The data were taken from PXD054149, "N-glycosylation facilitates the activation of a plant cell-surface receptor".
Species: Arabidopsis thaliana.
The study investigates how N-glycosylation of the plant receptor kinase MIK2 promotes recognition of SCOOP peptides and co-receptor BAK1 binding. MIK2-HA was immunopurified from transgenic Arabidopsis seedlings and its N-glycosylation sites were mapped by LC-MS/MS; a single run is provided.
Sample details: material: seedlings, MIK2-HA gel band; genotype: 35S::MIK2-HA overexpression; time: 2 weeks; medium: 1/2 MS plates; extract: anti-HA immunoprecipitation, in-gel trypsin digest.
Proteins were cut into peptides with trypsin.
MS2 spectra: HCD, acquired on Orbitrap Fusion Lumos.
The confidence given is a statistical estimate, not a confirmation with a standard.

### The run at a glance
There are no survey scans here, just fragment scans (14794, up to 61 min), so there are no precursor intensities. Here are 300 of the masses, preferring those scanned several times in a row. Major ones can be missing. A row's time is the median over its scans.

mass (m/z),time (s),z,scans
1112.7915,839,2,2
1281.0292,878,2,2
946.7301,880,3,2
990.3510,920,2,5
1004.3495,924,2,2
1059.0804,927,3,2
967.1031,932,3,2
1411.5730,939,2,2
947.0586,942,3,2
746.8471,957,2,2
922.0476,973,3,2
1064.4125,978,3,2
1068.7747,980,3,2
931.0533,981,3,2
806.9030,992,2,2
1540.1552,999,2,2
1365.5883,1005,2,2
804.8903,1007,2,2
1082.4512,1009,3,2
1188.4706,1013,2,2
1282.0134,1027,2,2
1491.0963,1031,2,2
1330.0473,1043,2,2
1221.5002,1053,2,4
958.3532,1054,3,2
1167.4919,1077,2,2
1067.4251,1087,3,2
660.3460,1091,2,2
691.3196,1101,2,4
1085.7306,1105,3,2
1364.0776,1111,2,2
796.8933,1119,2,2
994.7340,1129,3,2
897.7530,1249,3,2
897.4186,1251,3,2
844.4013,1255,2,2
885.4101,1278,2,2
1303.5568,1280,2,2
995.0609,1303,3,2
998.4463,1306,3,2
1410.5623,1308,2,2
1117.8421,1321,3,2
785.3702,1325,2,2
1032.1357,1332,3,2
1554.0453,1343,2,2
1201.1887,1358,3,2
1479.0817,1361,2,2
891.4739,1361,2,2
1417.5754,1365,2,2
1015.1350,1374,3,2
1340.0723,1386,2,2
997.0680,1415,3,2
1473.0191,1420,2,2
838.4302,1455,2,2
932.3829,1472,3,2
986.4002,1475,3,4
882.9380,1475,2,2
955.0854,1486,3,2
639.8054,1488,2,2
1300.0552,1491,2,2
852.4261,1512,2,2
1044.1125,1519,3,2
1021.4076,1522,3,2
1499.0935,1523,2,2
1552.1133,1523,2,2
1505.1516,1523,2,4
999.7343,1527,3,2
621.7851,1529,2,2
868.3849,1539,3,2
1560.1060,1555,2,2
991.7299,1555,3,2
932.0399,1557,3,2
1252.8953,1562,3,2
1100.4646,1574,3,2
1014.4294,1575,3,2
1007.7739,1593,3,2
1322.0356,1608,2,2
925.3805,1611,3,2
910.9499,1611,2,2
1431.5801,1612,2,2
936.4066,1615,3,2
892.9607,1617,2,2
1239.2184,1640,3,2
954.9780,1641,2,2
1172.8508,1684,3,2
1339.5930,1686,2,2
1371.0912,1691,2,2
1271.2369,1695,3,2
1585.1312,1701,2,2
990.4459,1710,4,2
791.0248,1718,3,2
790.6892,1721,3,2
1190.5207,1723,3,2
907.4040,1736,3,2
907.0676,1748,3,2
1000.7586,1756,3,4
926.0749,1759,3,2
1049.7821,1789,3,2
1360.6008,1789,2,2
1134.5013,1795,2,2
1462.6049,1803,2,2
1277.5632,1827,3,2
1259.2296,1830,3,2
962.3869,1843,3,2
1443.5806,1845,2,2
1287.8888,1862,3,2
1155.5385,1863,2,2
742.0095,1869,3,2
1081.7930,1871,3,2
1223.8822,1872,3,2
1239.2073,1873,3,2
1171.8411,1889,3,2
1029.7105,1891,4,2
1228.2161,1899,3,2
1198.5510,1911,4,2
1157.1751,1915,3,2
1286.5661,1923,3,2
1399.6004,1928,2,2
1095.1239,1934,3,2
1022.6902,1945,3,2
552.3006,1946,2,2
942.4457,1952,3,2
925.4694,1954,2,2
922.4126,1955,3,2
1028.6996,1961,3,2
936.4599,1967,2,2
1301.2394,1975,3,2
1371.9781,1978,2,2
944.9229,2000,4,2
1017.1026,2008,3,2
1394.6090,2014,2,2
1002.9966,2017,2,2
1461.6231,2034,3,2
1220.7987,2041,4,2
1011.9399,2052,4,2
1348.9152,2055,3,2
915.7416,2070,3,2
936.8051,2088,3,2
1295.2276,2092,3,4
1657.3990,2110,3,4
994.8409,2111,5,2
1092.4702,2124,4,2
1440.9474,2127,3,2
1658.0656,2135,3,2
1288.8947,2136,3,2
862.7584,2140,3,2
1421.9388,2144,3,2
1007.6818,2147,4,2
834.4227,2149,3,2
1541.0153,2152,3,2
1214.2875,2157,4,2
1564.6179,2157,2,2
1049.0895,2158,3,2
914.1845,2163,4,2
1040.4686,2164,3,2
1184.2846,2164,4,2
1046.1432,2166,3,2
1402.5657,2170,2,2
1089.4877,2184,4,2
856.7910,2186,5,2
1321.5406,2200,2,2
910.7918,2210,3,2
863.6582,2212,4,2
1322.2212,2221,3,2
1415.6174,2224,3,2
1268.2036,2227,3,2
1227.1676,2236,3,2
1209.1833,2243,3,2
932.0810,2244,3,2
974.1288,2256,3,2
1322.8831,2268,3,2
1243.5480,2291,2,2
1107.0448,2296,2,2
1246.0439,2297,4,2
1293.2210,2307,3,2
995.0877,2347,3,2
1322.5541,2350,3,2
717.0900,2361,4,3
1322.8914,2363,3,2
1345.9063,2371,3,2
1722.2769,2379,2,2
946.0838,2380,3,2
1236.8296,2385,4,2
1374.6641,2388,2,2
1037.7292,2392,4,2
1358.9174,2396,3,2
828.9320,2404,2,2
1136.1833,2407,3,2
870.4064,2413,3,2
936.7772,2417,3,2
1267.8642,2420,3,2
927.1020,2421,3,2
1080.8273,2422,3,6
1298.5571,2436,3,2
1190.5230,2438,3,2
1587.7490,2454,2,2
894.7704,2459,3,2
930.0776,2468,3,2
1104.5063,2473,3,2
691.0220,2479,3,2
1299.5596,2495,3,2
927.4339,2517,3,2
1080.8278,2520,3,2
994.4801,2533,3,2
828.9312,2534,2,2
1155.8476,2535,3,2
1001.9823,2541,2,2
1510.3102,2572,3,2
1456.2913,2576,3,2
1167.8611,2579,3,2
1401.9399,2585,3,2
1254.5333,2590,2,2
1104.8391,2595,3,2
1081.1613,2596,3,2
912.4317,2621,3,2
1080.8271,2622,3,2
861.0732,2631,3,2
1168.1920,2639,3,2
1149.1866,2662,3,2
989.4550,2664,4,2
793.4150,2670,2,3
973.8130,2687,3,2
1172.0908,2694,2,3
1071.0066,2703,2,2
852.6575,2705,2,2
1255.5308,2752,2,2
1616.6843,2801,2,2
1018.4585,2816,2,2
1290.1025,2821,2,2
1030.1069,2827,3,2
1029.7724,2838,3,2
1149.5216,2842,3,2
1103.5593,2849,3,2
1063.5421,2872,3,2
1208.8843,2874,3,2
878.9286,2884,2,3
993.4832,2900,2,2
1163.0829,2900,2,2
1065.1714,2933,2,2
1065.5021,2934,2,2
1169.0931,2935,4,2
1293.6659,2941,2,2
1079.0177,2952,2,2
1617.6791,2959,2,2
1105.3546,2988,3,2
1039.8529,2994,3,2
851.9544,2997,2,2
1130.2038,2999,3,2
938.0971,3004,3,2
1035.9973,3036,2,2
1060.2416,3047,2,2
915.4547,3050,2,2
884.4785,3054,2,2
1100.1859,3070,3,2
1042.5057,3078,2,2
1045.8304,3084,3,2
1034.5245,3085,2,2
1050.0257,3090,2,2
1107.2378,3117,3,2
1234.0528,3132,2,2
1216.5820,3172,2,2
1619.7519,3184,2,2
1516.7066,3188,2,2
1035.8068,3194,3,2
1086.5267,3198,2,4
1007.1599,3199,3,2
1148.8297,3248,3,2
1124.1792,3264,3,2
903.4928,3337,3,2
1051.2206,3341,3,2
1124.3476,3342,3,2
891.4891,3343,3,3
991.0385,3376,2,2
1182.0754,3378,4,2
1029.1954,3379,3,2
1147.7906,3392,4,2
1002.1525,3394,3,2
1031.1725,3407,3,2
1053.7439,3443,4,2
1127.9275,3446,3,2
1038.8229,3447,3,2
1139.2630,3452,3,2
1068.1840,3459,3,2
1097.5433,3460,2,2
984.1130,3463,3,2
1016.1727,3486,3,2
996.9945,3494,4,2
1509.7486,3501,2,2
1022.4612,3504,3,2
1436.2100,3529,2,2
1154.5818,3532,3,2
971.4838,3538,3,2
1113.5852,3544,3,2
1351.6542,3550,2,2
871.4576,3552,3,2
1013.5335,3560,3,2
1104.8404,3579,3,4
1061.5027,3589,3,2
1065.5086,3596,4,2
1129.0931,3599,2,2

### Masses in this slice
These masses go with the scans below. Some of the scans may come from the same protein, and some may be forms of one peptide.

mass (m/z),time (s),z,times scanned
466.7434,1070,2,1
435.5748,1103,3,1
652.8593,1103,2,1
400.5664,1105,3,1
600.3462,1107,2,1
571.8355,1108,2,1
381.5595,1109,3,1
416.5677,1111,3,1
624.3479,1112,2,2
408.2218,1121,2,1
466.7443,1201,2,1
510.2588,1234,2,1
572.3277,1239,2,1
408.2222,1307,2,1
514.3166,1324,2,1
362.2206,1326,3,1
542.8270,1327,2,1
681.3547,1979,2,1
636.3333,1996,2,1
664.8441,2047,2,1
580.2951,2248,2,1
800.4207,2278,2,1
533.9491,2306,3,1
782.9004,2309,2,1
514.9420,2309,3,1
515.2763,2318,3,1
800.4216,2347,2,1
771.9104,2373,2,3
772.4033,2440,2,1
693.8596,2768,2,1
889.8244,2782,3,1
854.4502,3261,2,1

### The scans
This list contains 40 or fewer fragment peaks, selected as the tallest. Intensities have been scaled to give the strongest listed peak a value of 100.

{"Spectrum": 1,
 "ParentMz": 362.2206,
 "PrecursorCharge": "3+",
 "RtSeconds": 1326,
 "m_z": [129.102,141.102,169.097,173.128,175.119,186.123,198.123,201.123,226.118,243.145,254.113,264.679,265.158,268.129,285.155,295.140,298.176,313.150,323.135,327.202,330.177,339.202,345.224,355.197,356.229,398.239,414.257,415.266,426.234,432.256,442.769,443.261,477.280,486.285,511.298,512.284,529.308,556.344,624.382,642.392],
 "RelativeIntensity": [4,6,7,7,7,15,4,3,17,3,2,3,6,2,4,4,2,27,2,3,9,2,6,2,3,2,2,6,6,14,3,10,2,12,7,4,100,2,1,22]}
Shortlist:
1) LSGK[Carbamidomethyl]IPSGIR (confidence 90%)
Protein: MDIS1-interacting receptor like kinase 2 (MIK2, Q8VZG8)
Peak identities: 175.12 (y1) | 345.22 (y3) | 432.26 (y4) | 529.31 (y5) | 265.16 (y5++) | 642.39 (y6) | 414.26 (y7++) | 442.77 (y8++) | 486.29 (y9++) | 201.12 (b2) | 443.26 (b4) | 556.34 (b5) | 327.20 (b6++) | 511.30 (y5-H2O) | 512.28 (y5-NH3) | 624.38 (y6-H2O) | 477.28 (y9-H2O++) | 426.23 (b4-NH3) | 173.13 (a2) | 415.27 (a4) | 243.15 (int. GK[Carbamidomethyl]) | 298.18 (int. IPS) | 330.18 (int. SGK[Carbamidomethyl]) | 355.20 (int. IPSG) | 356.23 (int. GK[Carbamidomethyl]I)

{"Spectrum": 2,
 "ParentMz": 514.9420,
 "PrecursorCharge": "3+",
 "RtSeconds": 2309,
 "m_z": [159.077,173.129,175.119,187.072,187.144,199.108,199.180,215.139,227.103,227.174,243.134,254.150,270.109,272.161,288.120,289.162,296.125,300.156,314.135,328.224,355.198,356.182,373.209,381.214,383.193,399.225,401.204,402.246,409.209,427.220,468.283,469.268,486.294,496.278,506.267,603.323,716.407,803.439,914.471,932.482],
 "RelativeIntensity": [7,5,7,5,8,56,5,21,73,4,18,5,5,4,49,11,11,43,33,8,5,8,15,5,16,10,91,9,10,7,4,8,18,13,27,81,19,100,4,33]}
Shortlist:
1) ITGELPESISNINR (confidence 99%)
Protein: MDIS1-interacting receptor like kinase 2 (MIK2, Q8VZG8)
Peak identities: 175.12 (y1) | 289.16 (y2) | 402.25 (y3) | 603.32 (y5) | 716.41 (y6) | 803.44 (y7) | 932.48 (y8) | 215.14 (b2) | 272.16 (b3) | 401.20 (b4) | 914.47 (y8-H2O) | 506.27 (y9-H2O++) | 254.15 (b3-H2O) | 383.19 (b4-H2O) | 496.28 (b5-H2O) | 187.14 (a2) | 373.21 (a4) | 159.08 (int. TG) | 187.07 (int. GE) | 199.11 (int. PE-CO) | 227.10 (int. PE) | 243.13 (int. EL) | 270.11 (int. TGE-H2O) | 288.12 (int. TGE) | 296.13 (int. PES-H2O) | 300.16 (int. GEL) | 314.14 (int. PES) | 427.22 (int. LPES)

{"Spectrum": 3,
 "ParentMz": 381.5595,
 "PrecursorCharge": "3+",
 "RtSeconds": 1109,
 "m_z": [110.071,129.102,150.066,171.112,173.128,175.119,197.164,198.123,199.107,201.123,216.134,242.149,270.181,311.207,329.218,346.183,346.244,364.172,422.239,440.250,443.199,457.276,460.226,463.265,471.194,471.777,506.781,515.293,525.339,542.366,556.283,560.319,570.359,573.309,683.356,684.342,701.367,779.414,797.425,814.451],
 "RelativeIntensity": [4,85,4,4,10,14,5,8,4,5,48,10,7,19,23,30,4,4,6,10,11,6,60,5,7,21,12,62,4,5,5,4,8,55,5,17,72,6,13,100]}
Shortlist:
1) ISKLQLNGNR (confidence 99%)
Protein: MDIS1-interacting receptor like kinase 2 (MIK2, Q8VZG8)
Peak identities: 175.12 (y1) | 346.18 (y3) | 460.23 (y4) | 573.31 (y5) | 701.37 (y6) | 814.45 (y7) | 471.78 (y8++) | 515.29 (y9++) | 201.12 (b2) | 329.22 (b3) | 570.36 (b5) | 443.20 (y4-NH3) | 556.28 (y5-NH3) | 684.34 (y6-NH3) | 797.43 (y7-NH3) | 463.27 (y8-NH3++) | 506.78 (y9-NH3++) | 311.21 (b3-H2O) | 173.13 (a2) | 542.37 (a5) | 198.12 (int. SK-H2O) | 216.13 (int. SK) | 242.15 (int. LQ) | 457.28 (int. SKLQ)

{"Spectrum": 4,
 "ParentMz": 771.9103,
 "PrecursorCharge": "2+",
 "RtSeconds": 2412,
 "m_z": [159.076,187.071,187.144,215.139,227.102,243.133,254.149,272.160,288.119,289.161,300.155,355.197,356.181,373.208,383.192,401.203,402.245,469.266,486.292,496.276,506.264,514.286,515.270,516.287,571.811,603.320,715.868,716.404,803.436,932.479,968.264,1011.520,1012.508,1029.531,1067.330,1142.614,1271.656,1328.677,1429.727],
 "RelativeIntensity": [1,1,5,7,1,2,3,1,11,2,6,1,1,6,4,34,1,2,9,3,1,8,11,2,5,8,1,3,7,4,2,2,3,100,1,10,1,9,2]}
The same neutral mass as scan 2, in a different charge state, but 2 min later. Recurring here: that scan's b3, b4, y2, y3, y5, y6, y7 and y8.
Shortlist:
1) ITGELPESISNINR (confidence 99%)
Protein: MDIS1-interacting receptor like kinase 2 (MIK2, Q8VZG8)
Peak identities: 289.16 (y2) | 402.25 (y3) | 516.29 (y4) | 603.32 (y5) | 716.40 (y6) | 803.44 (y7) | 932.48 (y8) | 1029.53 (y9) | 515.27 (y9++) | 1142.61 (y10) | 571.81 (y10++) | 1271.66 (y11) | 1328.68 (y12) | 1429.73 (y13) | 215.14 (b2) | 272.16 (b3) | 401.20 (b4) | 514.29 (b5) | 1011.52 (y9-H2O) | 1012.51 (y9-NH3) | 506.26 (y9-H2O++) | 254.15 (b3-H2O) | 383.19 (b4-H2O) | 496.28 (b5-H2O) | 187.14 (a2) | 373.21 (a4) | 486.29 (a5) | 159.08 (int. TG) | 187.07 (int. GE) | 227.10 (int. PE) | 243.13 (int. EL) | 288.12 (int. TGE) | 300.16 (int. GEL)

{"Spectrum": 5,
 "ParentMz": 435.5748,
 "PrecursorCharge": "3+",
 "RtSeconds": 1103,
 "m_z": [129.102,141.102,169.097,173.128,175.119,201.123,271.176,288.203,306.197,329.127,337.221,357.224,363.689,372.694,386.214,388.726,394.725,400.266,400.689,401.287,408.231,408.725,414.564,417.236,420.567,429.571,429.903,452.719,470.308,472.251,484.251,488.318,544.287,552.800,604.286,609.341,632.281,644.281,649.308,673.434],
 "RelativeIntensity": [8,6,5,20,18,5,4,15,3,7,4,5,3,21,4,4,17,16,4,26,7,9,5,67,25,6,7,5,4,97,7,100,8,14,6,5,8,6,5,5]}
Shortlist:
1) SLRDC[Carbamidomethyl]K[Carbamidomethyl]SLIR (confidence 90%)
Protein: MDIS1-interacting receptor like kinase 2 (MIK2, Q8VZG8) (or a close relative)
Peak identities: 175.12 (y1) | 288.20 (y2) | 401.29 (y3) | 488.32 (y4) | 673.43 (y5) | 337.22 (y5++) | 417.24 (y6++) | 552.80 (y8++) | 609.34 (y9++) | 201.12 (b2) | 357.22 (b3) | 472.25 (b4) | 632.28 (b5) | 452.72 (b7++) | 271.18 (y2-NH3) | 470.31 (y4-H2O) | 408.23 (y6-H2O++) | 408.73 (y6-NH3++) | 544.29 (y8-NH3++) | 400.69 (b6-NH3++) | 173.13 (a2) | 604.29 (a5) | 429.57 (p-H2O+++) | 429.90 (p-NH3+++)

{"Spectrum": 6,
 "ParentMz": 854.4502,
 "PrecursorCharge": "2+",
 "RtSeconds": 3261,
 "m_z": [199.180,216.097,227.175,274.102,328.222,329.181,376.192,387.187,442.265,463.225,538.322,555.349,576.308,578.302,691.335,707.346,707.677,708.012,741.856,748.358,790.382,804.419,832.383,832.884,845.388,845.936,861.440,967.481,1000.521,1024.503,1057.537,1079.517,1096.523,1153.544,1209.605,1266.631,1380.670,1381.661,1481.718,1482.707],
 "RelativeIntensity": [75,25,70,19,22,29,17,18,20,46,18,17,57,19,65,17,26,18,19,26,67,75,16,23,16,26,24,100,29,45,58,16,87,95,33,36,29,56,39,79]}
Shortlist:
1) LLTNLE[Carbamidomethyl]YLDLSSNR (confidence 65%)
2) LLTNLEYLD[Carbamidomethyl]LSSNR (confidence 5%)
3) other (confidence 30%)
The doubt is over which residue is modified.
Protein: MDIS1-interacting receptor like kinase 2 (MIK2, Q8VZG8), if the peptide is right
Peak identities under the best match: 376.19 (y3) | 463.23 (y4) | 576.31 (y5) | 691.34 (y6) | 804.42 (y7) | 967.48 (y8) | 1153.54 (y9) | 1266.63 (y10) | 1380.67 (y11) | 1481.72 (y12) | 227.18 (b2) | 328.22 (b3) | 442.27 (b4) | 555.35 (b5) | 538.32 (b5-NH3) | 199.18 (a2) | 845.94 (p-NH3++) | 216.10 (int. TN) | 329.18 (int. LTN)

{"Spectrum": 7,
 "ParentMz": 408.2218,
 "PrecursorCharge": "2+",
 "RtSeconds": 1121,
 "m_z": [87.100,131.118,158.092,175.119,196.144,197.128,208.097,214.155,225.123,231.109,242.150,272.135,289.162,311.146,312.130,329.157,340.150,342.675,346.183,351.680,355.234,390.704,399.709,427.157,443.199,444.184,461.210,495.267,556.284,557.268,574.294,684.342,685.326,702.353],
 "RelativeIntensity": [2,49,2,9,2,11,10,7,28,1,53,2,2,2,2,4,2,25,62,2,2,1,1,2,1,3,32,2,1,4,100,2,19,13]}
Compared with scan 3, this peptide measures about 327.23 Da lighter. The peaks in common include scan 3's y1 and y3. Moved by the same mass, divided by the ion's charge: that scan's y9++ to 351.68 (y6++ here).
Shortlist:
1) LQLN[Deamidated]GNR (confidence 99%)
Protein: MDIS1-interacting receptor like kinase 2 (MIK2, Q8VZG8)
Peak identities: 175.12 (y1) | 289.16 (y2) | 346.18 (y3) | 461.21 (y4) | 231.11 (y4++) | 574.29 (y5) | 702.35 (y6) | 351.68 (y6++) | 242.15 (b2) | 355.23 (b3) | 158.09 (y1-NH3) | 272.14 (y2-NH3) | 329.16 (y3-NH3) | 443.20 (y4-H2O) | 444.18 (y4-NH3) | 557.27 (y5-NH3) | 685.33 (y6-NH3) | 225.12 (b2-NH3) | 214.16 (a2) | 399.71 (p-NH3++)

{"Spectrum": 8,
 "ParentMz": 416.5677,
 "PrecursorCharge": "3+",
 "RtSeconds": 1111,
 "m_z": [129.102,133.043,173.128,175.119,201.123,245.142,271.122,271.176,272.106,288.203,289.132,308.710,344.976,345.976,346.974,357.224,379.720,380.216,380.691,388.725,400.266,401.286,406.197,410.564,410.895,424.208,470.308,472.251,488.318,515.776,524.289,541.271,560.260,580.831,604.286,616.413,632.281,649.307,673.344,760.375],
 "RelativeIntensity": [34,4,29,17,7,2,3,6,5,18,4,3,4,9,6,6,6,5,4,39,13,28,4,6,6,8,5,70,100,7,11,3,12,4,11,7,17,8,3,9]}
Against scan 5, this peptide measures about 57.02 Da lighter. Shared peaks include that scan's b2, b3, b4, b5, y1, y2, y3 and y4. Shifted by that mass, divided by the ion's charge: scan 5's b7++ to 424.21, y5 to 616.41, y5++ to 308.71, y6++ to 388.73, y8++ to 524.29.
Shortlist:
1) SLRDC[Carbamidomethyl]KSLIR (confidence 99%)
Protein: MDIS1-interacting receptor like kinase 2 (MIK2, Q8VZG8) (or a close relative)
Peak identities: 175.12 (y1) | 288.20 (y2) | 401.29 (y3) | 488.32 (y4) | 616.41 (y5) | 308.71 (y5++) | 388.73 (y6++) | 524.29 (y8++) | 580.83 (y9++) | 201.12 (b2) | 357.22 (b3) | 472.25 (b4) | 632.28 (b5) | 760.38 (b6) | 380.69 (b6++) | 424.21 (b7++) | 271.18 (y2-NH3) | 470.31 (y4-H2O) | 379.72 (y6-H2O++) | 380.22 (y6-NH3++) | 515.78 (y8-NH3++) | 173.13 (a2) | 604.29 (a5) | 410.56 (p-H2O+++) | 410.90 (p-NH3+++) | 289.13 (int. C[Carbamidomethyl]K) | 560.26 (int. RDC[Carbamidomethyl]K) | 133.04 (imm C(cam))

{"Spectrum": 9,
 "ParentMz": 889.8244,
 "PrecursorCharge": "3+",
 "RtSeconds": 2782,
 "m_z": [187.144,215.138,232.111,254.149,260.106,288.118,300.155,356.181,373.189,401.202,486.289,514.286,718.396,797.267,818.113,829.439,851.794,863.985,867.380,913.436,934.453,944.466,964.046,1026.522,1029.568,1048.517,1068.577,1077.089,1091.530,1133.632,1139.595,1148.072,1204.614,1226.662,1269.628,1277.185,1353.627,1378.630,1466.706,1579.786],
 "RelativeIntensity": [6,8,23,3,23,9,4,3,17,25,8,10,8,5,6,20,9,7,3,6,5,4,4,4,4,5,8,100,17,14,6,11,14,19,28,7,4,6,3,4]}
Shortlist:
1) ITGELPESISNINRISKLQLNGNR via the M+1 peak (confidence 90%)
Protein: MDIS1-interacting receptor like kinase 2 (MIK2, Q8VZG8)
Peak identities: 1029.57 (y9) | 863.99 (y15++) | 964.05 (y17++) | 1077.09 (y19++) | 1133.63 (y20++) | 1226.66 (y22++) | 818.11 (y22+++) | 1277.19 (y23++) | 851.79 (y23+++) | 215.14 (b2) | 401.20 (b4) | 514.29 (b5) | 1068.58 (y19-NH3++) | 254.15 (b3-H2O) | 187.14 (a2) | 486.29 (a5) | 288.12 (int. TGE) | 300.16 (int. GEL)

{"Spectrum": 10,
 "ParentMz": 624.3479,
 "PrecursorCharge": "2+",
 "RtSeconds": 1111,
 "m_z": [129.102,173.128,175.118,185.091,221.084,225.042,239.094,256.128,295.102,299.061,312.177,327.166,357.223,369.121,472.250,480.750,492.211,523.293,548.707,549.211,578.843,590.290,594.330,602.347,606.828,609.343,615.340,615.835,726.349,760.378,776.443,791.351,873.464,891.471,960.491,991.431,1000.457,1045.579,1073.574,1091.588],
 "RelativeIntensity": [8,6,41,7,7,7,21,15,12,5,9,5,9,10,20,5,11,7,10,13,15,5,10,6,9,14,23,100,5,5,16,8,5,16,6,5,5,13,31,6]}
The same neutral mass as scan 8, at another charge and at about the same time. The peaks in common include scan 8's b3, b4, b6 and y1.
Shortlist:
1) SLRDC[Carbamidomethyl]KSLIR (confidence 98%)
Protein: MDIS1-interacting receptor like kinase 2 (MIK2, Q8VZG8) (or a close relative)
Peak identities: 175.12 (y1) | 776.44 (y6) | 891.47 (y7) | 357.22 (b3) | 472.25 (b4) | 760.38 (b6) | 960.49 (b8) | 480.75 (b8++) | 1073.57 (b9) | 873.46 (y7-H2O) | 173.13 (a2) | 1045.58 (a9) | 615.34 (p-H2O++) | 615.84 (p-NH3++)

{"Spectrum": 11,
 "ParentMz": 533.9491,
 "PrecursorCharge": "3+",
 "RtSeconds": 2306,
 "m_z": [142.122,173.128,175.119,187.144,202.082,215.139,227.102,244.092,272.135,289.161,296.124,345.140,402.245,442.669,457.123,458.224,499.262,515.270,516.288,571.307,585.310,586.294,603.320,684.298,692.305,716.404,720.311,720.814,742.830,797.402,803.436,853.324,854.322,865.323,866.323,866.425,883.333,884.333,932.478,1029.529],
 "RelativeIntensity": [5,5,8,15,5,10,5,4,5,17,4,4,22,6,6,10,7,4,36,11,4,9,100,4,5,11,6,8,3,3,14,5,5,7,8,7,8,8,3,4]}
Relative to scan 4, this peptide measures about 57.02 Da heavier. The peaks in common include that scan's y3, y4, y5, y6, y7, y8, y9 and y9++. Shifted by that mass: scan 4's b4 to 458.22, b5 to 571.31.
Shortlist:
1) ITGE[Carbamidomethyl]LPESISNINR (confidence 75%)
2) other (confidence 25%)
Protein: MDIS1-interacting receptor like kinase 2 (MIK2, Q8VZG8), if the peptide is right
Peak identities: 175.12 (y1) | 289.16 (y2) | 402.25 (y3) | 516.29 (y4) | 603.32 (y5) | 716.40 (y6) | 803.44 (y7) | 932.48 (y8) | 1029.53 (y9) | 515.27 (y9++) | 215.14 (b2) | 458.22 (b4) | 571.31 (b5) | 797.40 (b7) | 272.14 (y2-NH3) | 499.26 (y4-NH3) | 585.31 (y5-H2O) | 586.29 (y5-NH3) | 866.43 (b8-H2O) | 187.14 (a2) | 202.08 (int. SN) | 227.10 (int. PE) | 244.09 (int. GE[Carbamidomethyl]) | 345.14 (int. TGE[Carbamidomethyl])

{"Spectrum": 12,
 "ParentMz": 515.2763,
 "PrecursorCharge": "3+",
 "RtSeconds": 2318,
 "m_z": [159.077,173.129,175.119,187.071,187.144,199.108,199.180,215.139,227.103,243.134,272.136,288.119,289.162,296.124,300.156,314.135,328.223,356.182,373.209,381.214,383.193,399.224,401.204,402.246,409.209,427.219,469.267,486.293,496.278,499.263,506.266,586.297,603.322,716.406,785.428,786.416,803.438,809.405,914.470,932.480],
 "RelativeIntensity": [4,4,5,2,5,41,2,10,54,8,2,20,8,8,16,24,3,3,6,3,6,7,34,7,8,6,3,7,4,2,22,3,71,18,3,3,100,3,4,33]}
Shortlist:
1) ITGELPESISNINR via the M+1 peak (confidence 99%)
Protein: MDIS1-interacting receptor like kinase 2 (MIK2, Q8VZG8)
Peak identities: 175.12 (y1) | 289.16 (y2) | 402.25 (y3) | 603.32 (y5) | 716.41 (y6) | 803.44 (y7) | 932.48 (y8) | 215.14 (b2) | 401.20 (b4) | 272.14 (y2-NH3) | 499.26 (y4-NH3) | 586.30 (y5-NH3) | 785.43 (y7-H2O) | 786.42 (y7-NH3) | 914.47 (y8-H2O) | 506.27 (y9-H2O++) | 383.19 (b4-H2O) | 496.28 (b5-H2O) | 809.41 (b8-H2O) | 187.14 (a2) | 373.21 (a4) | 159.08 (int. TG) | 187.07 (int. GE) | 199.11 (int. PE-CO) | 227.10 (int. PE) | 243.13 (int. EL) | 288.12 (int. TGE) | 296.12 (int. PES-H2O) | 300.16 (int. GEL) | 314.14 (int. PES) | 427.22 (int. LPES)

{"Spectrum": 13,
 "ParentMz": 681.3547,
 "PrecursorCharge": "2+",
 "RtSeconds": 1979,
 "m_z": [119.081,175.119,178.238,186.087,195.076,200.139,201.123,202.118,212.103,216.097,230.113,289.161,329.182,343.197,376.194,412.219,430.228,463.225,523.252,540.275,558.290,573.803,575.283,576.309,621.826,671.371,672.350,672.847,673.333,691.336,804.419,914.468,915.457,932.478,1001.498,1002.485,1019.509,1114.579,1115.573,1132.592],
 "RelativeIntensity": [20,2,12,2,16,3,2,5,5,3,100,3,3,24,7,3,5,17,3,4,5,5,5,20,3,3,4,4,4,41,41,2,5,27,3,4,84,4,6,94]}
Shortlist:
1) TQLSQLDLSSNR (confidence 99%)
Protein: MDIS1-interacting receptor like kinase 2 (MIK2, Q8VZG8)
Peak identities: 175.12 (y1) | 289.16 (y2) | 376.19 (y3) | 463.23 (y4) | 576.31 (y5) | 691.34 (y6) | 804.42 (y7) | 932.48 (y8) | 1019.51 (y9) | 1132.59 (y10) | 230.11 (b2) | 343.20 (b3) | 430.23 (b4) | 558.29 (b5) | 671.37 (b6) | 914.47 (y8-H2O) | 915.46 (y8-NH3) | 1001.50 (y9-H2O) | 1002.49 (y9-NH3) | 1114.58 (y10-H2O) | 1115.57 (y10-NH3) | 621.83 (y11-H2O++) | 212.10 (b2-H2O) | 412.22 (b4-H2O) | 540.28 (b5-H2O) | 202.12 (a2) | 672.35 (p-H2O++) | 201.12 (int. LS) | 216.10 (int. SQ) | 329.18 (int. QLS) | 672.85 (p-H2O++ isotope)

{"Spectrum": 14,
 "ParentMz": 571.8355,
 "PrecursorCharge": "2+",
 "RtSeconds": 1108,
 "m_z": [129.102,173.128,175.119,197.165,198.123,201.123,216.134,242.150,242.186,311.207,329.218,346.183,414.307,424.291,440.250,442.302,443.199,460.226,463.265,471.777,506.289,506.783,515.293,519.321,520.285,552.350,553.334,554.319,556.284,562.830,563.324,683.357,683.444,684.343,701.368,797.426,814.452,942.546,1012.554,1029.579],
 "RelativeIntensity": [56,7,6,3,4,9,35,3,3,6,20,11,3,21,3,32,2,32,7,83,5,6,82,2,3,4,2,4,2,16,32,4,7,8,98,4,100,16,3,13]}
The same neutral mass as scan 3, at another charge and at about the same time. Shared peaks include that scan's b3, y1, y3, y4, y6, y7, y8++ and y9++.
Shortlist:
1) ISKLQLNGNR (confidence 99%)
Protein: MDIS1-interacting receptor like kinase 2 (MIK2, Q8VZG8)
Peak identities: 175.12 (y1) | 346.18 (y3) | 460.23 (y4) | 701.37 (y6) | 814.45 (y7) | 942.55 (y8) | 471.78 (y8++) | 1029.58 (y9) | 515.29 (y9++) | 201.12 (b2) | 329.22 (b3) | 442.30 (b4) | 683.44 (b6) | 443.20 (y4-NH3) | 556.28 (y5-NH3) | 684.34 (y6-NH3) | 797.43 (y7-NH3) | 463.27 (y8-NH3++) | 1012.55 (y9-NH3) | 506.29 (y9-H2O++) | 506.78 (y9-NH3++) | 311.21 (b3-H2O) | 424.29 (b4-H2O) | 552.35 (b5-H2O) | 553.33 (b5-NH3) | 173.13 (a2) | 414.31 (a4) | 562.83 (p-H2O++) | 563.32 (p-NH3++) | 198.12 (int. SK-H2O) | 216.13 (int. SK) | 242.15 (int. LQ) | 242.19 (int. KL)

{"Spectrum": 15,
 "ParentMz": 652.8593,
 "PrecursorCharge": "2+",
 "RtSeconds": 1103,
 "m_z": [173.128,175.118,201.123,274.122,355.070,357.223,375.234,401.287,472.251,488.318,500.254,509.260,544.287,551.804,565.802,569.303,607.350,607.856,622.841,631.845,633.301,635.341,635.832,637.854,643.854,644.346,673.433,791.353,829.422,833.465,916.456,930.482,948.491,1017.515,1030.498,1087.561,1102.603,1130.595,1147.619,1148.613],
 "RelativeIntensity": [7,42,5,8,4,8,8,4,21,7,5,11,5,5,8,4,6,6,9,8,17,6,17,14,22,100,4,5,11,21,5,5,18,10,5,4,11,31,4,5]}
Same neutral mass as scan 5, in a different charge state and at about the same time. Recurring here: that scan's b2, b3, b4, y1, y3, y4 and y5.
Shortlist:
1) SLRDC[Carbamidomethyl]K[Carbamidomethyl]SLIR (confidence 90%)
Protein: MDIS1-interacting receptor like kinase 2 (MIK2, Q8VZG8) (or a close relative)
Peak identities: 175.12 (y1) | 401.29 (y3) | 488.32 (y4) | 673.43 (y5) | 833.47 (y6) | 948.49 (y7) | 201.12 (b2) | 357.22 (b3) | 472.25 (b4) | 1017.52 (b8) | 509.26 (b8++) | 1130.60 (b9) | 565.80 (b9++) | 930.48 (y7-H2O) | 1087.56 (y8-NH3) | 544.29 (y8-NH3++) | 500.25 (b8-H2O++) | 173.13 (a2) | 1102.60 (a9) | 643.85 (p-H2O++) | 644.35 (p-NH3++)

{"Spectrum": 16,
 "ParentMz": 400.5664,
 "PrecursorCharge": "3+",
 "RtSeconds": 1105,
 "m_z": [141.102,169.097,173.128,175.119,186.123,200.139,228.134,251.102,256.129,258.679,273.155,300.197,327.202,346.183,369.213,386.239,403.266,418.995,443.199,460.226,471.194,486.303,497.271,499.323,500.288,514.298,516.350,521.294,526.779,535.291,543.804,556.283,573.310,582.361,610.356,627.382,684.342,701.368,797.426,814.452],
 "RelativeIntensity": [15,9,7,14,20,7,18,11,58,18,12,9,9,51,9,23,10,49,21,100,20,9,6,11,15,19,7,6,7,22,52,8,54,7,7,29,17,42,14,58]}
Against scan 3, the neutral mass is about 57.02 Da heavier. Recurring here: that scan's y1, y3, y4, y5, y6 and y7. Shifted by that mass, divided by the ion's charge: scan 3's b3 to 386.24, b5 to 627.38, y8++ to 500.29, y9++ to 543.80.
Shortlist:
1) ISK[Carbamidomethyl]LQLNGNR (confidence 90%)
Protein: MDIS1-interacting receptor like kinase 2 (MIK2, Q8VZG8)
Peak identities: 175.12 (y1) | 346.18 (y3) | 460.23 (y4) | 573.31 (y5) | 701.37 (y6) | 814.45 (y7) | 500.29 (y8++) | 543.80 (y9++) | 386.24 (b3) | 499.32 (b4) | 627.38 (b5) | 443.20 (y4-NH3) | 556.28 (y5-NH3) | 684.34 (y6-NH3) | 797.43 (y7-NH3) | 535.29 (y9-NH3++) | 369.21 (b3-NH3) | 610.36 (b5-NH3) | 173.13 (a2) | 200.14 (int. LN-CO) | 228.13 (int. LN) | 273.16 (int. SK[Carbamidomethyl]) | 514.30 (int. SK[Carbamidomethyl]LQ)

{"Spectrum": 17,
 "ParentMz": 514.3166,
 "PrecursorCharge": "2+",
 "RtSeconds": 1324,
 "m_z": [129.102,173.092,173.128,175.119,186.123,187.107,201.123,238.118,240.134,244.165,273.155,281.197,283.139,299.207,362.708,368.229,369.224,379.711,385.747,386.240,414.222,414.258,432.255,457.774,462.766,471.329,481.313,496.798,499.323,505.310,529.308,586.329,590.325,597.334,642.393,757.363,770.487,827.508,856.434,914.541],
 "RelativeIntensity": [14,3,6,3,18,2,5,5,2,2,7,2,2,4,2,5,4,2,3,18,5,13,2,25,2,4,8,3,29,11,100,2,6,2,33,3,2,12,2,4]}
Compared with scan 1, the neutral mass is about 57.02 Da lighter. Recurring here: that scan's b2, y1, y4, y5 and y6. Shifted by that mass, divided by the ion's charge: scan 1's b4 to 386.24, b5 to 499.32, y7++ to 385.75, y8++ to 414.26, y9++ to 457.77.
Shortlist:
1) LSGKIPSGIR (confidence 99%)
Protein: MDIS1-interacting receptor like kinase 2 (MIK2, Q8VZG8)
Peak identities: 175.12 (y1) | 432.26 (y4) | 529.31 (y5) | 642.39 (y6) | 770.49 (y7) | 385.75 (y7++) | 827.51 (y8) | 414.26 (y8++) | 914.54 (y9) | 457.77 (y9++) | 201.12 (b2) | 386.24 (b4) | 499.32 (b5) | 240.13 (b3-H2O) | 368.23 (b4-H2O) | 481.31 (b5-H2O) | 173.13 (a2) | 471.33 (a5) | 505.31 (p-H2O++) | 186.12 (int. GK) | 273.16 (int. SGK) | 299.21 (int. GKI)

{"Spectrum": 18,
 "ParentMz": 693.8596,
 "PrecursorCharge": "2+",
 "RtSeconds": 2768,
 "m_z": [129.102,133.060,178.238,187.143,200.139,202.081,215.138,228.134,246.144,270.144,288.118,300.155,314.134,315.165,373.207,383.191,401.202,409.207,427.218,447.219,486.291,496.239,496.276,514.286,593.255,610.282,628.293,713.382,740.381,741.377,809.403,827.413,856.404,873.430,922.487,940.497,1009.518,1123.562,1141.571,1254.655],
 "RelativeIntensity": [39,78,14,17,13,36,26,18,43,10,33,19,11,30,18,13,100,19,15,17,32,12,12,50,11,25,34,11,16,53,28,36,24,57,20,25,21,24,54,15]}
Against scan 2, this peptide measures about 156.10 Da lighter. Shared peaks include scan 2's b2 and b4. Shifted by that mass: scan 2's y2 to 133.06 (y1 here), y3 to 246.14 (y2 here), y5 to 447.22 (y4 here).
Shortlist:
1) ITGELPESISNIN (confidence 99%)
Protein: MDIS1-interacting receptor like kinase 2 (MIK2, Q8VZG8)
Peak identities: 133.06 (y1) | 246.14 (y2) | 447.22 (y4) | 873.43 (y8) | 215.14 (b2) | 401.20 (b4) | 514.29 (b5) | 740.38 (b7) | 827.41 (b8) | 940.50 (b9) | 1141.57 (b11) | 1254.66 (b12) | 228.13 (y2-H2O) | 856.40 (y8-NH3) | 383.19 (b4-H2O) | 496.28 (b5-H2O) | 809.40 (b8-H2O) | 922.49 (b9-H2O) | 1009.52 (b10-H2O) | 1123.56 (b11-H2O) | 187.14 (a2) | 373.21 (a4) | 486.29 (a5) | 202.08 (int. SN) | 288.12 (int. TGE) | 300.16 (int. GEL) | 314.13 (int. PES) | 315.17 (int. ISN) | 427.22 (int. LPES) | 628.29 (int. PESISN)

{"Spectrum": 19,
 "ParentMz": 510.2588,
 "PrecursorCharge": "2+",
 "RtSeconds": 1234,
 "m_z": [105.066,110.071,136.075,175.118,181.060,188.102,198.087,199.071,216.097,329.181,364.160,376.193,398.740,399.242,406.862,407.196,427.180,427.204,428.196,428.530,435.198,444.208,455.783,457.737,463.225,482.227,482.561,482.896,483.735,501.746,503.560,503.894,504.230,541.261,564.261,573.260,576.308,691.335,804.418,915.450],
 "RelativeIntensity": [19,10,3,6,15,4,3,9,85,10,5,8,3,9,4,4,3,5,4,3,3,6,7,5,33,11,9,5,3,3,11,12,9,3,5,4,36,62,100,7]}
Compared with scan 13, the neutral mass is about 342.19 Da lighter. Recurring here: that scan's y1, y3, y4, y5, y6 and y7. Shifted by that mass: that scan's b5 to 216.10 (b2 here), b6 to 329.18 (b3 here).
Shortlist:
1) SQLDLSSNR (confidence 99%)
Protein: MDIS1-interacting receptor like kinase 2 (MIK2, Q8VZG8)
Peak identities: 175.12 (y1) | 376.19 (y3) | 463.23 (y4) | 576.31 (y5) | 691.34 (y6) | 804.42 (y7) | 216.10 (b2) | 329.18 (b3) | 444.21 (b4) | 915.45 (y8-NH3) | 457.74 (y8-H2O++) | 198.09 (b2-H2O) | 199.07 (b2-NH3) | 427.18 (b4-NH3) | 188.10 (a2) | 501.75 (p-NH3++)

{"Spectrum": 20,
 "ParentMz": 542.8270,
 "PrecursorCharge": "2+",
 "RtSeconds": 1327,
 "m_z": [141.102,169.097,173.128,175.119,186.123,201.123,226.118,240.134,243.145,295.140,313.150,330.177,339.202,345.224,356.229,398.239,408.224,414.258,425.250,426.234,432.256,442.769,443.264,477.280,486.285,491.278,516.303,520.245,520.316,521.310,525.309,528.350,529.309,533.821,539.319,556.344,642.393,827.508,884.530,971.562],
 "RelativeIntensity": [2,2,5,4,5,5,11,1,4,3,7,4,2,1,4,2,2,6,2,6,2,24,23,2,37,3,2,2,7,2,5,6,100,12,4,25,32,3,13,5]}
The same neutral mass as scan 1, at another charge and at about the same time. The peaks in common include scan 1's y1, y3, y4, y5, y6, y7++, y8++ and y9++.
Shortlist:
1) LSGK[Carbamidomethyl]IPSGIR (confidence 90%)
Protein: MDIS1-interacting receptor like kinase 2 (MIK2, Q8VZG8)
Peak identities: 175.12 (y1) | 345.22 (y3) | 432.26 (y4) | 529.31 (y5) | 642.39 (y6) | 827.51 (y7) | 414.26 (y7++) | 884.53 (y8) | 442.77 (y8++) | 971.56 (y9) | 486.29 (y9++) | 201.12 (b2) | 443.26 (b4) | 556.34 (b5) | 477.28 (y9-H2O++) | 240.13 (b3-H2O) | 425.25 (b4-H2O) | 426.23 (b4-NH3) | 539.32 (b5-NH3) | 173.13 (a2) | 528.35 (a5) | 533.82 (p-H2O++) | 243.15 (int. GK[Carbamidomethyl]) | 330.18 (int. SGK[Carbamidomethyl]) | 356.23 (int. GK[Carbamidomethyl]I)

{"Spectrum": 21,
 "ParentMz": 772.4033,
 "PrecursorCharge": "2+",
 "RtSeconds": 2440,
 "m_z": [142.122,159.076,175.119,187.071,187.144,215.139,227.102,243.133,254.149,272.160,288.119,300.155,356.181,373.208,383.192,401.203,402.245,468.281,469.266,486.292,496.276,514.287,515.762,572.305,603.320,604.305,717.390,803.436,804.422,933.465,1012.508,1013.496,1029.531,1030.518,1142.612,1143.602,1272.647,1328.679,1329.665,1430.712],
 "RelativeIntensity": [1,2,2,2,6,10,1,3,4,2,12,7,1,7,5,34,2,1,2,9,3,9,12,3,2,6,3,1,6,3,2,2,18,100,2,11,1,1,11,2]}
Compared with scan 4, this peptide measures about 0.99 Da heavier. The peaks in common include that scan's b2, b3, b4, b5 and y3. Moved by the same mass: scan 4's y5 to 604.31, y6 to 717.39, y7 to 804.42, y8 to 933.47, y9 to 1030.52.
Shortlist:
1) ITGELPESISN[Deamidated]INR (confidence 90%)
Protein: MDIS1-interacting receptor like kinase 2 (MIK2, Q8VZG8)
Peak identities: 175.12 (y1) | 402.25 (y3) | 604.31 (y5) | 717.39 (y6) | 804.42 (y7) | 933.47 (y8) | 1030.52 (y9) | 515.76 (y9++) | 1143.60 (y10) | 572.31 (y10++) | 1272.65 (y11) | 1329.67 (y12) | 1430.71 (y13) | 215.14 (b2) | 272.16 (b3) | 401.20 (b4) | 514.29 (b5) | 1012.51 (y9-H2O) | 1013.50 (y9-NH3) | 254.15 (b3-H2O) | 383.19 (b4-H2O) | 496.28 (b5-H2O) | 187.14 (a2) | 373.21 (a4) | 486.29 (a5) | 159.08 (int. TG) | 187.07 (int. GE) | 227.10 (int. PE) | 243.13 (int. EL) | 288.12 (int. TGE) | 300.16 (int. GEL)

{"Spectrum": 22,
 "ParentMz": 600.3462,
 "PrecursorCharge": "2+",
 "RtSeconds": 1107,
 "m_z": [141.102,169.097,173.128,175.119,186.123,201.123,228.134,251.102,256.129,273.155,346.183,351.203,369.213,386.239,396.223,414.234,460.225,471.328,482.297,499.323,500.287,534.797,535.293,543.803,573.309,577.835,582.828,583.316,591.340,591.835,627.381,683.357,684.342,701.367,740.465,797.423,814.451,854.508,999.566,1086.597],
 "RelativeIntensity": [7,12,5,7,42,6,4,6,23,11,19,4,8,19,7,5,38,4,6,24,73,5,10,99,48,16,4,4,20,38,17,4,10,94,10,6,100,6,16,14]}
Same neutral mass as scan 16, at another charge and at about the same time. The peaks in common include scan 16's y1, y3, y4, y5, y6, y7, y8++ and y9++.
Shortlist:
1) ISK[Carbamidomethyl]LQLNGNR (confidence 90%)
Protein: MDIS1-interacting receptor like kinase 2 (MIK2, Q8VZG8)
Peak identities: 175.12 (y1) | 346.18 (y3) | 460.23 (y4) | 573.31 (y5) | 701.37 (y6) | 814.45 (y7) | 999.57 (y8) | 500.29 (y8++) | 1086.60 (y9) | 543.80 (y9++) | 201.12 (b2) | 386.24 (b3) | 499.32 (b4) | 627.38 (b5) | 740.47 (b6) | 854.51 (b7) | 684.34 (y6-NH3) | 797.42 (y7-NH3) | 534.80 (y9-H2O++) | 535.29 (y9-NH3++) | 369.21 (b3-NH3) | 482.30 (b4-NH3) | 173.13 (a2) | 471.33 (a4) | 591.34 (p-H2O++) | 591.84 (p-NH3++) | 228.13 (int. LN) | 273.16 (int. SK[Carbamidomethyl])

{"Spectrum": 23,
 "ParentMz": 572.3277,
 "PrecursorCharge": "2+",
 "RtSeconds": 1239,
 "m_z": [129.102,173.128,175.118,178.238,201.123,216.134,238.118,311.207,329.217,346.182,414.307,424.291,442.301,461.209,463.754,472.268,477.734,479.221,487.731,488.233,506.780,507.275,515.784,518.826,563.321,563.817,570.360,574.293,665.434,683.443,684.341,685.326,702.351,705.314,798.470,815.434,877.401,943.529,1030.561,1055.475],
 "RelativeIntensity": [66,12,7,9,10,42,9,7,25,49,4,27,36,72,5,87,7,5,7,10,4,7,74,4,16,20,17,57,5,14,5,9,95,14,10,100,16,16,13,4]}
Compared with scan 3, the neutral mass is about 0.98 Da heavier. Shared peaks include scan 3's b2, b3, b5, y1 and y3. Shifted by that mass, divided by the ion's charge: that scan's y4 to 461.21, y5 to 574.29, y6 to 702.35, y7 to 815.43, y8++ to 472.27.
Shortlist:
1) ISKLQLN[Deamidated]GNR (confidence 99%)
Protein: MDIS1-interacting receptor like kinase 2 (MIK2, Q8VZG8)
Peak identities: 175.12 (y1) | 346.18 (y3) | 461.21 (y4) | 574.29 (y5) | 702.35 (y6) | 815.43 (y7) | 943.53 (y8) | 472.27 (y8++) | 1030.56 (y9) | 515.78 (y9++) | 201.12 (b2) | 329.22 (b3) | 442.30 (b4) | 570.36 (b5) | 683.44 (b6) | 798.47 (b7) | 685.33 (y6-NH3) | 463.75 (y8-NH3++) | 506.78 (y9-H2O++) | 507.28 (y9-NH3++) | 311.21 (b3-H2O) | 424.29 (b4-H2O) | 665.43 (b6-H2O) | 173.13 (a2) | 414.31 (a4) | 563.32 (p-H2O++) | 563.82 (p-NH3++) | 216.13 (int. SK)

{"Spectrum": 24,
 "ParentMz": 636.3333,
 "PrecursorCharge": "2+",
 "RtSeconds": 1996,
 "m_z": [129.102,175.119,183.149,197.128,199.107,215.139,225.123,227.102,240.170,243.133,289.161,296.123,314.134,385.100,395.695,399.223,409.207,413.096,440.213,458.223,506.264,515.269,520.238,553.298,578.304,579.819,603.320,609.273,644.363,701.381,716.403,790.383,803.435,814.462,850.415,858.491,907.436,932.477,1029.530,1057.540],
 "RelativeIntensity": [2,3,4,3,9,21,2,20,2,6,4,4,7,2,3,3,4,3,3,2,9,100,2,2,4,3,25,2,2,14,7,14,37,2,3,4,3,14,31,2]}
Relative to scan 2, the neutral mass is about 271.15 Da lighter. Recurring here: that scan's y1, y2, y5, y6, y7 and y8.
Shortlist:
1) ELPESISNINR (confidence 99%)
Protein: MDIS1-interacting receptor like kinase 2 (MIK2, Q8VZG8)
Peak identities: 175.12 (y1) | 289.16 (y2) | 603.32 (y5) | 716.40 (y6) | 803.44 (y7) | 932.48 (y8) | 1029.53 (y9) | 515.27 (y9++) | 243.13 (b2) | 506.26 (y9-H2O++) | 225.12 (b2-H2O) | 215.14 (a2) | 199.11 (int. PE-CO) | 227.10 (int. PE) | 296.12 (int. PES-H2O) | 314.13 (int. PES)

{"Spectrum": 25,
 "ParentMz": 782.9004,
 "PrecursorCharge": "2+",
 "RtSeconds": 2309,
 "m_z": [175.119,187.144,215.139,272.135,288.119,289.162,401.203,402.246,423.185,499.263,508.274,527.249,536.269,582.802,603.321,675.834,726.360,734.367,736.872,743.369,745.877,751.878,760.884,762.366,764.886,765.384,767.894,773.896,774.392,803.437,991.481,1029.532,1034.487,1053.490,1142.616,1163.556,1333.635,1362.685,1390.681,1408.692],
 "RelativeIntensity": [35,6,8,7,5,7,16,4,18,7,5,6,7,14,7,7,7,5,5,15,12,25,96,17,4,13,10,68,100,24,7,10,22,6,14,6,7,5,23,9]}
Against scan 4, this peptide measures about 21.98 Da heavier. Shared peaks include scan 4's b2, y2, y3, y5, y7, y9 and y10. Moved by the same mass: that scan's b4 to 423.19, b5 to 536.27.
Shortlist:
1) ITGELPESISNINR with a sodium ion in place of a proton (+21.982 Da); the site is not settled (confidence 90%)
Protein: MDIS1-interacting receptor like kinase 2 (MIK2, Q8VZG8)
Peak identities: 175.12 (y1) | 289.16 (y2) | 402.25 (y3) | 603.32 (y5) | 803.44 (y7) | 1029.53 (y9) | 1142.62 (y10) | 675.83 (y12++) | 726.36 (y13++) | 215.14 (b2) | 423.19 (b4) | 536.27 (b5) | 762.37 (b7) | 1163.56 (b11) | 1390.68 (b13) | 272.14 (y2-NH3) | 499.26 (y4-NH3) | 1333.64 (y12-NH3) | 187.14 (a2) | 508.27 (a5) | 734.37 (a7) | 1362.69 (a13) | 773.90 (p-H2O++) | 774.39 (p-NH3++)

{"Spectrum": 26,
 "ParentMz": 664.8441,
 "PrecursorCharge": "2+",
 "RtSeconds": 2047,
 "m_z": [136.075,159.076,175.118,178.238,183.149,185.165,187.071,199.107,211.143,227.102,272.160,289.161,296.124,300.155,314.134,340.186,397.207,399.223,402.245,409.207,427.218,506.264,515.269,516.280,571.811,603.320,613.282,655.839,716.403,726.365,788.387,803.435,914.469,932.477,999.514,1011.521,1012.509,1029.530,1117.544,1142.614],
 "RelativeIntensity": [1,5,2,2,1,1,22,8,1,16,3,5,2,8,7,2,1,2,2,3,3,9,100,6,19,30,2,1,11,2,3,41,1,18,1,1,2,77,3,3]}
Relative to scan 24, this peptide measures about 57.02 Da heavier. The peaks in common include that scan's y1, y2, y5, y6, y7, y8, y9 and y9++. Shifted by that mass: that scan's b2 to 300.16 (b3 here).
Shortlist:
1) GELPESISNINR (confidence 99%)
Protein: MDIS1-interacting receptor like kinase 2 (MIK2, Q8VZG8)
Peak identities: 175.12 (y1) | 289.16 (y2) | 402.25 (y3) | 603.32 (y5) | 716.40 (y6) | 803.44 (y7) | 932.48 (y8) | 1029.53 (y9) | 515.27 (y9++) | 1142.61 (y10) | 571.81 (y10++) | 187.07 (b2) | 300.16 (b3) | 397.21 (b4) | 613.28 (b6) | 726.37 (b7) | 914.47 (y8-H2O) | 1011.52 (y9-H2O) | 1012.51 (y9-NH3) | 506.26 (y9-H2O++) | 159.08 (a2) | 272.16 (a3) | 655.84 (p-H2O++) | 183.15 (int. LP-CO) | 199.11 (int. PE-CO) | 211.14 (int. LP) | 227.10 (int. PE) | 296.12 (int. PES-H2O) | 314.13 (int. PES) | 340.19 (int. ELP) | 427.22 (int. LPES)

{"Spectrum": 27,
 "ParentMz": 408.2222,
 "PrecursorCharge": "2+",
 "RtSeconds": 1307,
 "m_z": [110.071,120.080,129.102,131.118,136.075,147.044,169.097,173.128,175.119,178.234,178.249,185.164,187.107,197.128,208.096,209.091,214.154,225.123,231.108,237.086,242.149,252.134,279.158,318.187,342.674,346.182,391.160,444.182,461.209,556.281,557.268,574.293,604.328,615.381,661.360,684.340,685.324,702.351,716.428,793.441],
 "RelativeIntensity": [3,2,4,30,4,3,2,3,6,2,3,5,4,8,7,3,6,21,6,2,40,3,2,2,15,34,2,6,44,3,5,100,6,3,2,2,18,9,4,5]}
Same precursor as scan 7, but 3 min later. Recurring here: that scan's b2, y1, y3, y4, y4++, y5 and y6.
Shortlist:
1) LQLN[Deamidated]GNR (confidence 98%)
Protein: MDIS1-interacting receptor like kinase 2 (MIK2, Q8VZG8)
Peak identities: 175.12 (y1) | 346.18 (y3) | 461.21 (y4) | 231.11 (y4++) | 574.29 (y5) | 702.35 (y6) | 242.15 (b2) | 444.18 (y4-NH3) | 557.27 (y5-NH3) | 685.32 (y6-NH3) | 225.12 (b2-NH3) | 214.15 (a2)

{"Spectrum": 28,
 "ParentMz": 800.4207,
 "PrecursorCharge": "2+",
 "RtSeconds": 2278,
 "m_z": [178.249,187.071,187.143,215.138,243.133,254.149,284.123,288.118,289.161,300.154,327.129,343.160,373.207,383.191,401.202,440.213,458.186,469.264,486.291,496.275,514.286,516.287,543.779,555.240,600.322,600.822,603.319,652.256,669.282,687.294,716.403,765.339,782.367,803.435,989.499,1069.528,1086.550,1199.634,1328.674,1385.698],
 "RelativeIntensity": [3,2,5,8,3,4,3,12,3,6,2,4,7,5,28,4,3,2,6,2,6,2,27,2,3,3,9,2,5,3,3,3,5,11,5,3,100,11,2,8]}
Relative to scan 4, the neutral mass is about 57.02 Da heavier. Recurring here: that scan's b2, b4, b5, y2, y4, y5, y6 and y7. Moved by the same mass, divided by the ion's charge: scan 4's y8 to 989.50, y9 to 1086.55, y9++ to 543.78, y10 to 1199.63, y10++ to 600.32.
Shortlist:
1) ITGELPE[Carbamidomethyl]SISNINR (confidence 90%)
Protein: MDIS1-interacting receptor like kinase 2 (MIK2, Q8VZG8)
Peak identities: 289.16 (y2) | 516.29 (y4) | 603.32 (y5) | 716.40 (y6) | 803.44 (y7) | 989.50 (y8) | 1086.55 (y9) | 543.78 (y9++) | 1199.63 (y10) | 600.32 (y10++) | 1328.67 (y11) | 1385.70 (y12) | 215.14 (b2) | 401.20 (b4) | 514.29 (b5) | 1069.53 (y9-NH3) | 254.15 (b3-H2O) | 383.19 (b4-H2O) | 496.28 (b5-H2O) | 187.14 (a2) | 373.21 (a4) | 486.29 (a5) | 187.07 (int. GE) | 243.13 (int. EL) | 284.12 (int. PE[Carbamidomethyl]) | 288.12 (int. TGE) | 300.15 (int. GEL) | 600.82 (y10++ isotope)

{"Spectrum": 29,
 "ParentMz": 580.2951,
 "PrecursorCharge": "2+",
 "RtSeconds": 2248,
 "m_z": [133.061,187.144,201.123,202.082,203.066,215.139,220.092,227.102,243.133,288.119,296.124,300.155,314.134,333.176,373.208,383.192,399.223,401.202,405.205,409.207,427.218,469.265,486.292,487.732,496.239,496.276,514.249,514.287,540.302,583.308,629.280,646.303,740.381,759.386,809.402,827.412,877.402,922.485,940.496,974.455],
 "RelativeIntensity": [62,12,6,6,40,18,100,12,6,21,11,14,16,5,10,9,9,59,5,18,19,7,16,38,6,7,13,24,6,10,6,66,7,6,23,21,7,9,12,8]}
Against scan 18, the neutral mass is about 227.13 Da lighter. Shared peaks include that scan's b2, b4, b5, b7, b8, b9 and y1. Moved by the same mass: scan 18's y4 to 220.09 (y2 here), y8 to 646.30 (y6 here).
Shortlist:
1) ITGELPESISN (confidence 99%)
Protein: MDIS1-interacting receptor like kinase 2 (MIK2, Q8VZG8)
Peak identities: 133.06 (y1) | 220.09 (y2) | 333.18 (y3) | 646.30 (y6) | 759.39 (y7) | 215.14 (b2) | 401.20 (b4) | 514.29 (b5) | 740.38 (b7) | 827.41 (b8) | 940.50 (b9) | 202.08 (y2-H2O) | 203.07 (y2-NH3) | 629.28 (y6-NH3) | 383.19 (b4-H2O) | 496.28 (b5-H2O) | 809.40 (b8-H2O) | 922.49 (b9-H2O) | 187.14 (a2) | 373.21 (a4) | 486.29 (a5) | 201.12 (int. SI) | 227.10 (int. PE) | 243.13 (int. EL) | 288.12 (int. TGE) | 296.12 (int. PES-H2O) | 300.16 (int. GEL) | 314.13 (int. PES) | 427.22 (int. LPES) | 514.25 (int. PESIS)

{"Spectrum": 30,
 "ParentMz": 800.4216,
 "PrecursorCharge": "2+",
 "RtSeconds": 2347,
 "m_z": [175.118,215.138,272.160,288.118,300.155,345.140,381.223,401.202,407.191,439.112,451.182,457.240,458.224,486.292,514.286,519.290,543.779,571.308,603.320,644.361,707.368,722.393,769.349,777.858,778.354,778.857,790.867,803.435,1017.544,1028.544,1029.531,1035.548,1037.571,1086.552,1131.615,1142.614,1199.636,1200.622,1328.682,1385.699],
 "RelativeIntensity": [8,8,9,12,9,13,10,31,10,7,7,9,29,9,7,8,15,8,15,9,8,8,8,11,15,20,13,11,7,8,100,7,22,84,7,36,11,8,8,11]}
Shortlist: unidentified

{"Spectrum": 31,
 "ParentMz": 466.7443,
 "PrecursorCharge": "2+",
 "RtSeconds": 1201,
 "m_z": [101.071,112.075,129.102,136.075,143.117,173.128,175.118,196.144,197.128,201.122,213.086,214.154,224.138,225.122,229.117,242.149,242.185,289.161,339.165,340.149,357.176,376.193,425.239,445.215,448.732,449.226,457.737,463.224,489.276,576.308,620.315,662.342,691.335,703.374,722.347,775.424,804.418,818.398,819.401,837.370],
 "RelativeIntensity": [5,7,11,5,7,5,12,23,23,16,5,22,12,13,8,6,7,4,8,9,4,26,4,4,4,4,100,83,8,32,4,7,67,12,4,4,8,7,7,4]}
Compared with scan 19, this peptide measures about 87.03 Da lighter. Shared peaks include scan 19's y1, y3, y4, y5, y6 and y7. Moved by the same mass: that scan's b3 to 242.15 (b2 here), b4 to 357.18 (b3 here).
Shortlist:
1) QLDLSSNR (confidence 99%)
Protein: MDIS1-interacting receptor like kinase 2 (MIK2, Q8VZG8)
Peak identities: 175.12 (y1) | 289.16 (y2) | 376.19 (y3) | 463.22 (y4) | 576.31 (y5) | 691.34 (y6) | 804.42 (y7) | 242.15 (b2) | 357.18 (b3) | 445.22 (y4-H2O) | 224.14 (b2-H2O) | 225.12 (b2-NH3) | 339.17 (b3-H2O) | 340.15 (b3-NH3) | 101.07 (a1) | 214.15 (a2) | 457.74 (p-H2O++) | 173.13 (int. LS-CO) | 201.12 (int. LS) | 229.12 (int. LD)

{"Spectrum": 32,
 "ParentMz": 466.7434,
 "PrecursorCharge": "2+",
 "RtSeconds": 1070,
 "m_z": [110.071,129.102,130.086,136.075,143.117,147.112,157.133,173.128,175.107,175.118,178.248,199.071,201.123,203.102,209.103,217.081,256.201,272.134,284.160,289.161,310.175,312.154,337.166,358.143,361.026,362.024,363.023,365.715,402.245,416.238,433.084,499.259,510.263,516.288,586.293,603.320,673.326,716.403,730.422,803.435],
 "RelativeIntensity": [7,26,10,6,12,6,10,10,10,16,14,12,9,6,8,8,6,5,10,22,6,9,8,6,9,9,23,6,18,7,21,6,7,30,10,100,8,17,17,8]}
Compared with scan 24, the neutral mass is about 339.18 Da lighter. Shared peaks include scan 24's y1, y2, y5, y6 and y7.
Shortlist:
1) ESISNINR (confidence 99%)
Protein: MDIS1-interacting receptor like kinase 2 (MIK2, Q8VZG8)
Peak identities: 175.12 (y1) | 289.16 (y2) | 402.25 (y3) | 516.29 (y4) | 603.32 (y5) | 716.40 (y6) | 803.44 (y7) | 217.08 (b2) | 272.13 (y2-NH3) | 499.26 (y4-NH3) | 586.29 (y5-NH3) | 199.07 (b2-H2O) | 312.15 (b3-H2O) | 173.13 (int. SI-CO) | 201.12 (int. SI)

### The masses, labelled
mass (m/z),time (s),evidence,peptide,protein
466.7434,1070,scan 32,ESISNINR,MIK2
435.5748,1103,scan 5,SLRDC[Carbamidomethyl]K[Carbamidomethyl]SLIR,MIK2 (or a close relative)
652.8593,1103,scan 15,SLRDC[Carbamidomethyl]K[Carbamidomethyl]SLIR,MIK2 (or a close relative)
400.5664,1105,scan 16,ISK[Carbamidomethyl]LQLNGNR,MIK2
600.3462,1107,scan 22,ISK[Carbamidomethyl]LQLNGNR,MIK2
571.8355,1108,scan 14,ISKLQLNGNR,MIK2
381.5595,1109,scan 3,ISKLQLNGNR,MIK2
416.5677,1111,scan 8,SLRDC[Carbamidomethyl]KSLIR,MIK2 (or a close relative)
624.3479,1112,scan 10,SLRDC[Carbamidomethyl]KSLIR,MIK2 (or a close relative)
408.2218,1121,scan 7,LQLN[Deamidated]GNR,MIK2
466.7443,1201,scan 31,QLDLSSNR,MIK2
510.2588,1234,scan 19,SQLDLSSNR,MIK2
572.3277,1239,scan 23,ISKLQLN[Deamidated]GNR,MIK2
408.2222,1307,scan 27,LQLN[Deamidated]GNR,MIK2
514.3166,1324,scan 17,LSGKIPSGIR,MIK2
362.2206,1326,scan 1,LSGK[Carbamidomethyl]IPSGIR,MIK2
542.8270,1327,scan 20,LSGK[Carbamidomethyl]IPSGIR,MIK2
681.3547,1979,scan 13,TQLSQLDLSSNR,MIK2
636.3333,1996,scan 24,ELPESISNINR,MIK2
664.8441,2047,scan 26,GELPESISNINR,MIK2
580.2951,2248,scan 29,ITGELPESISN,MIK2
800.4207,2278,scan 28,ITGELPE[Carbamidomethyl]SISNINR,MIK2
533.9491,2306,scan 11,ITGE[Carbamidomethyl]LPESISNINR (uncertain),"MIK2, if the peptide is right"
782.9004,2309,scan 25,"ITGELPESISNINR plus a sodium ion in place of a proton (+21.982 Da), site not determined",MIK2
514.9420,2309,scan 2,ITGELPESISNINR,MIK2
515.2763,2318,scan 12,ITGELPESISNINR via the M+1 peak,MIK2
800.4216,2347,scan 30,unlabelled,-
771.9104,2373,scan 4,ITGELPESISNINR,MIK2
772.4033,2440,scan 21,ITGELPESISN[Deamidated]INR,MIK2
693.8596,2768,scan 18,ITGELPESISNIN,MIK2
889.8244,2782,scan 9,ITGELPESISNINRISKLQLNGNR via the M+1 peak,MIK2
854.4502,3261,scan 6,LLTNLE[Carbamidomethyl]YLDLSSNR (uncertain),"MIK2, if the peptide is right"

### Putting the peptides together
- Scans 1, 2, 3, 4, 5, 7, 8, 9, 10, 12, 13, 14, 15, 16, 17, 18, 19, 20, 21, 22, 23, 24, 25, 26, 27, 28, 29, 31 and 32: 14 peptides of MDIS1-interacting receptor like kinase 2 (MIK2, Q8VZG8). These scans cover residues 425-434 and 502-547 of its 1045 residues. 1 of the peptides could also come from a close relative. Scans 6 and 11 may belong here too.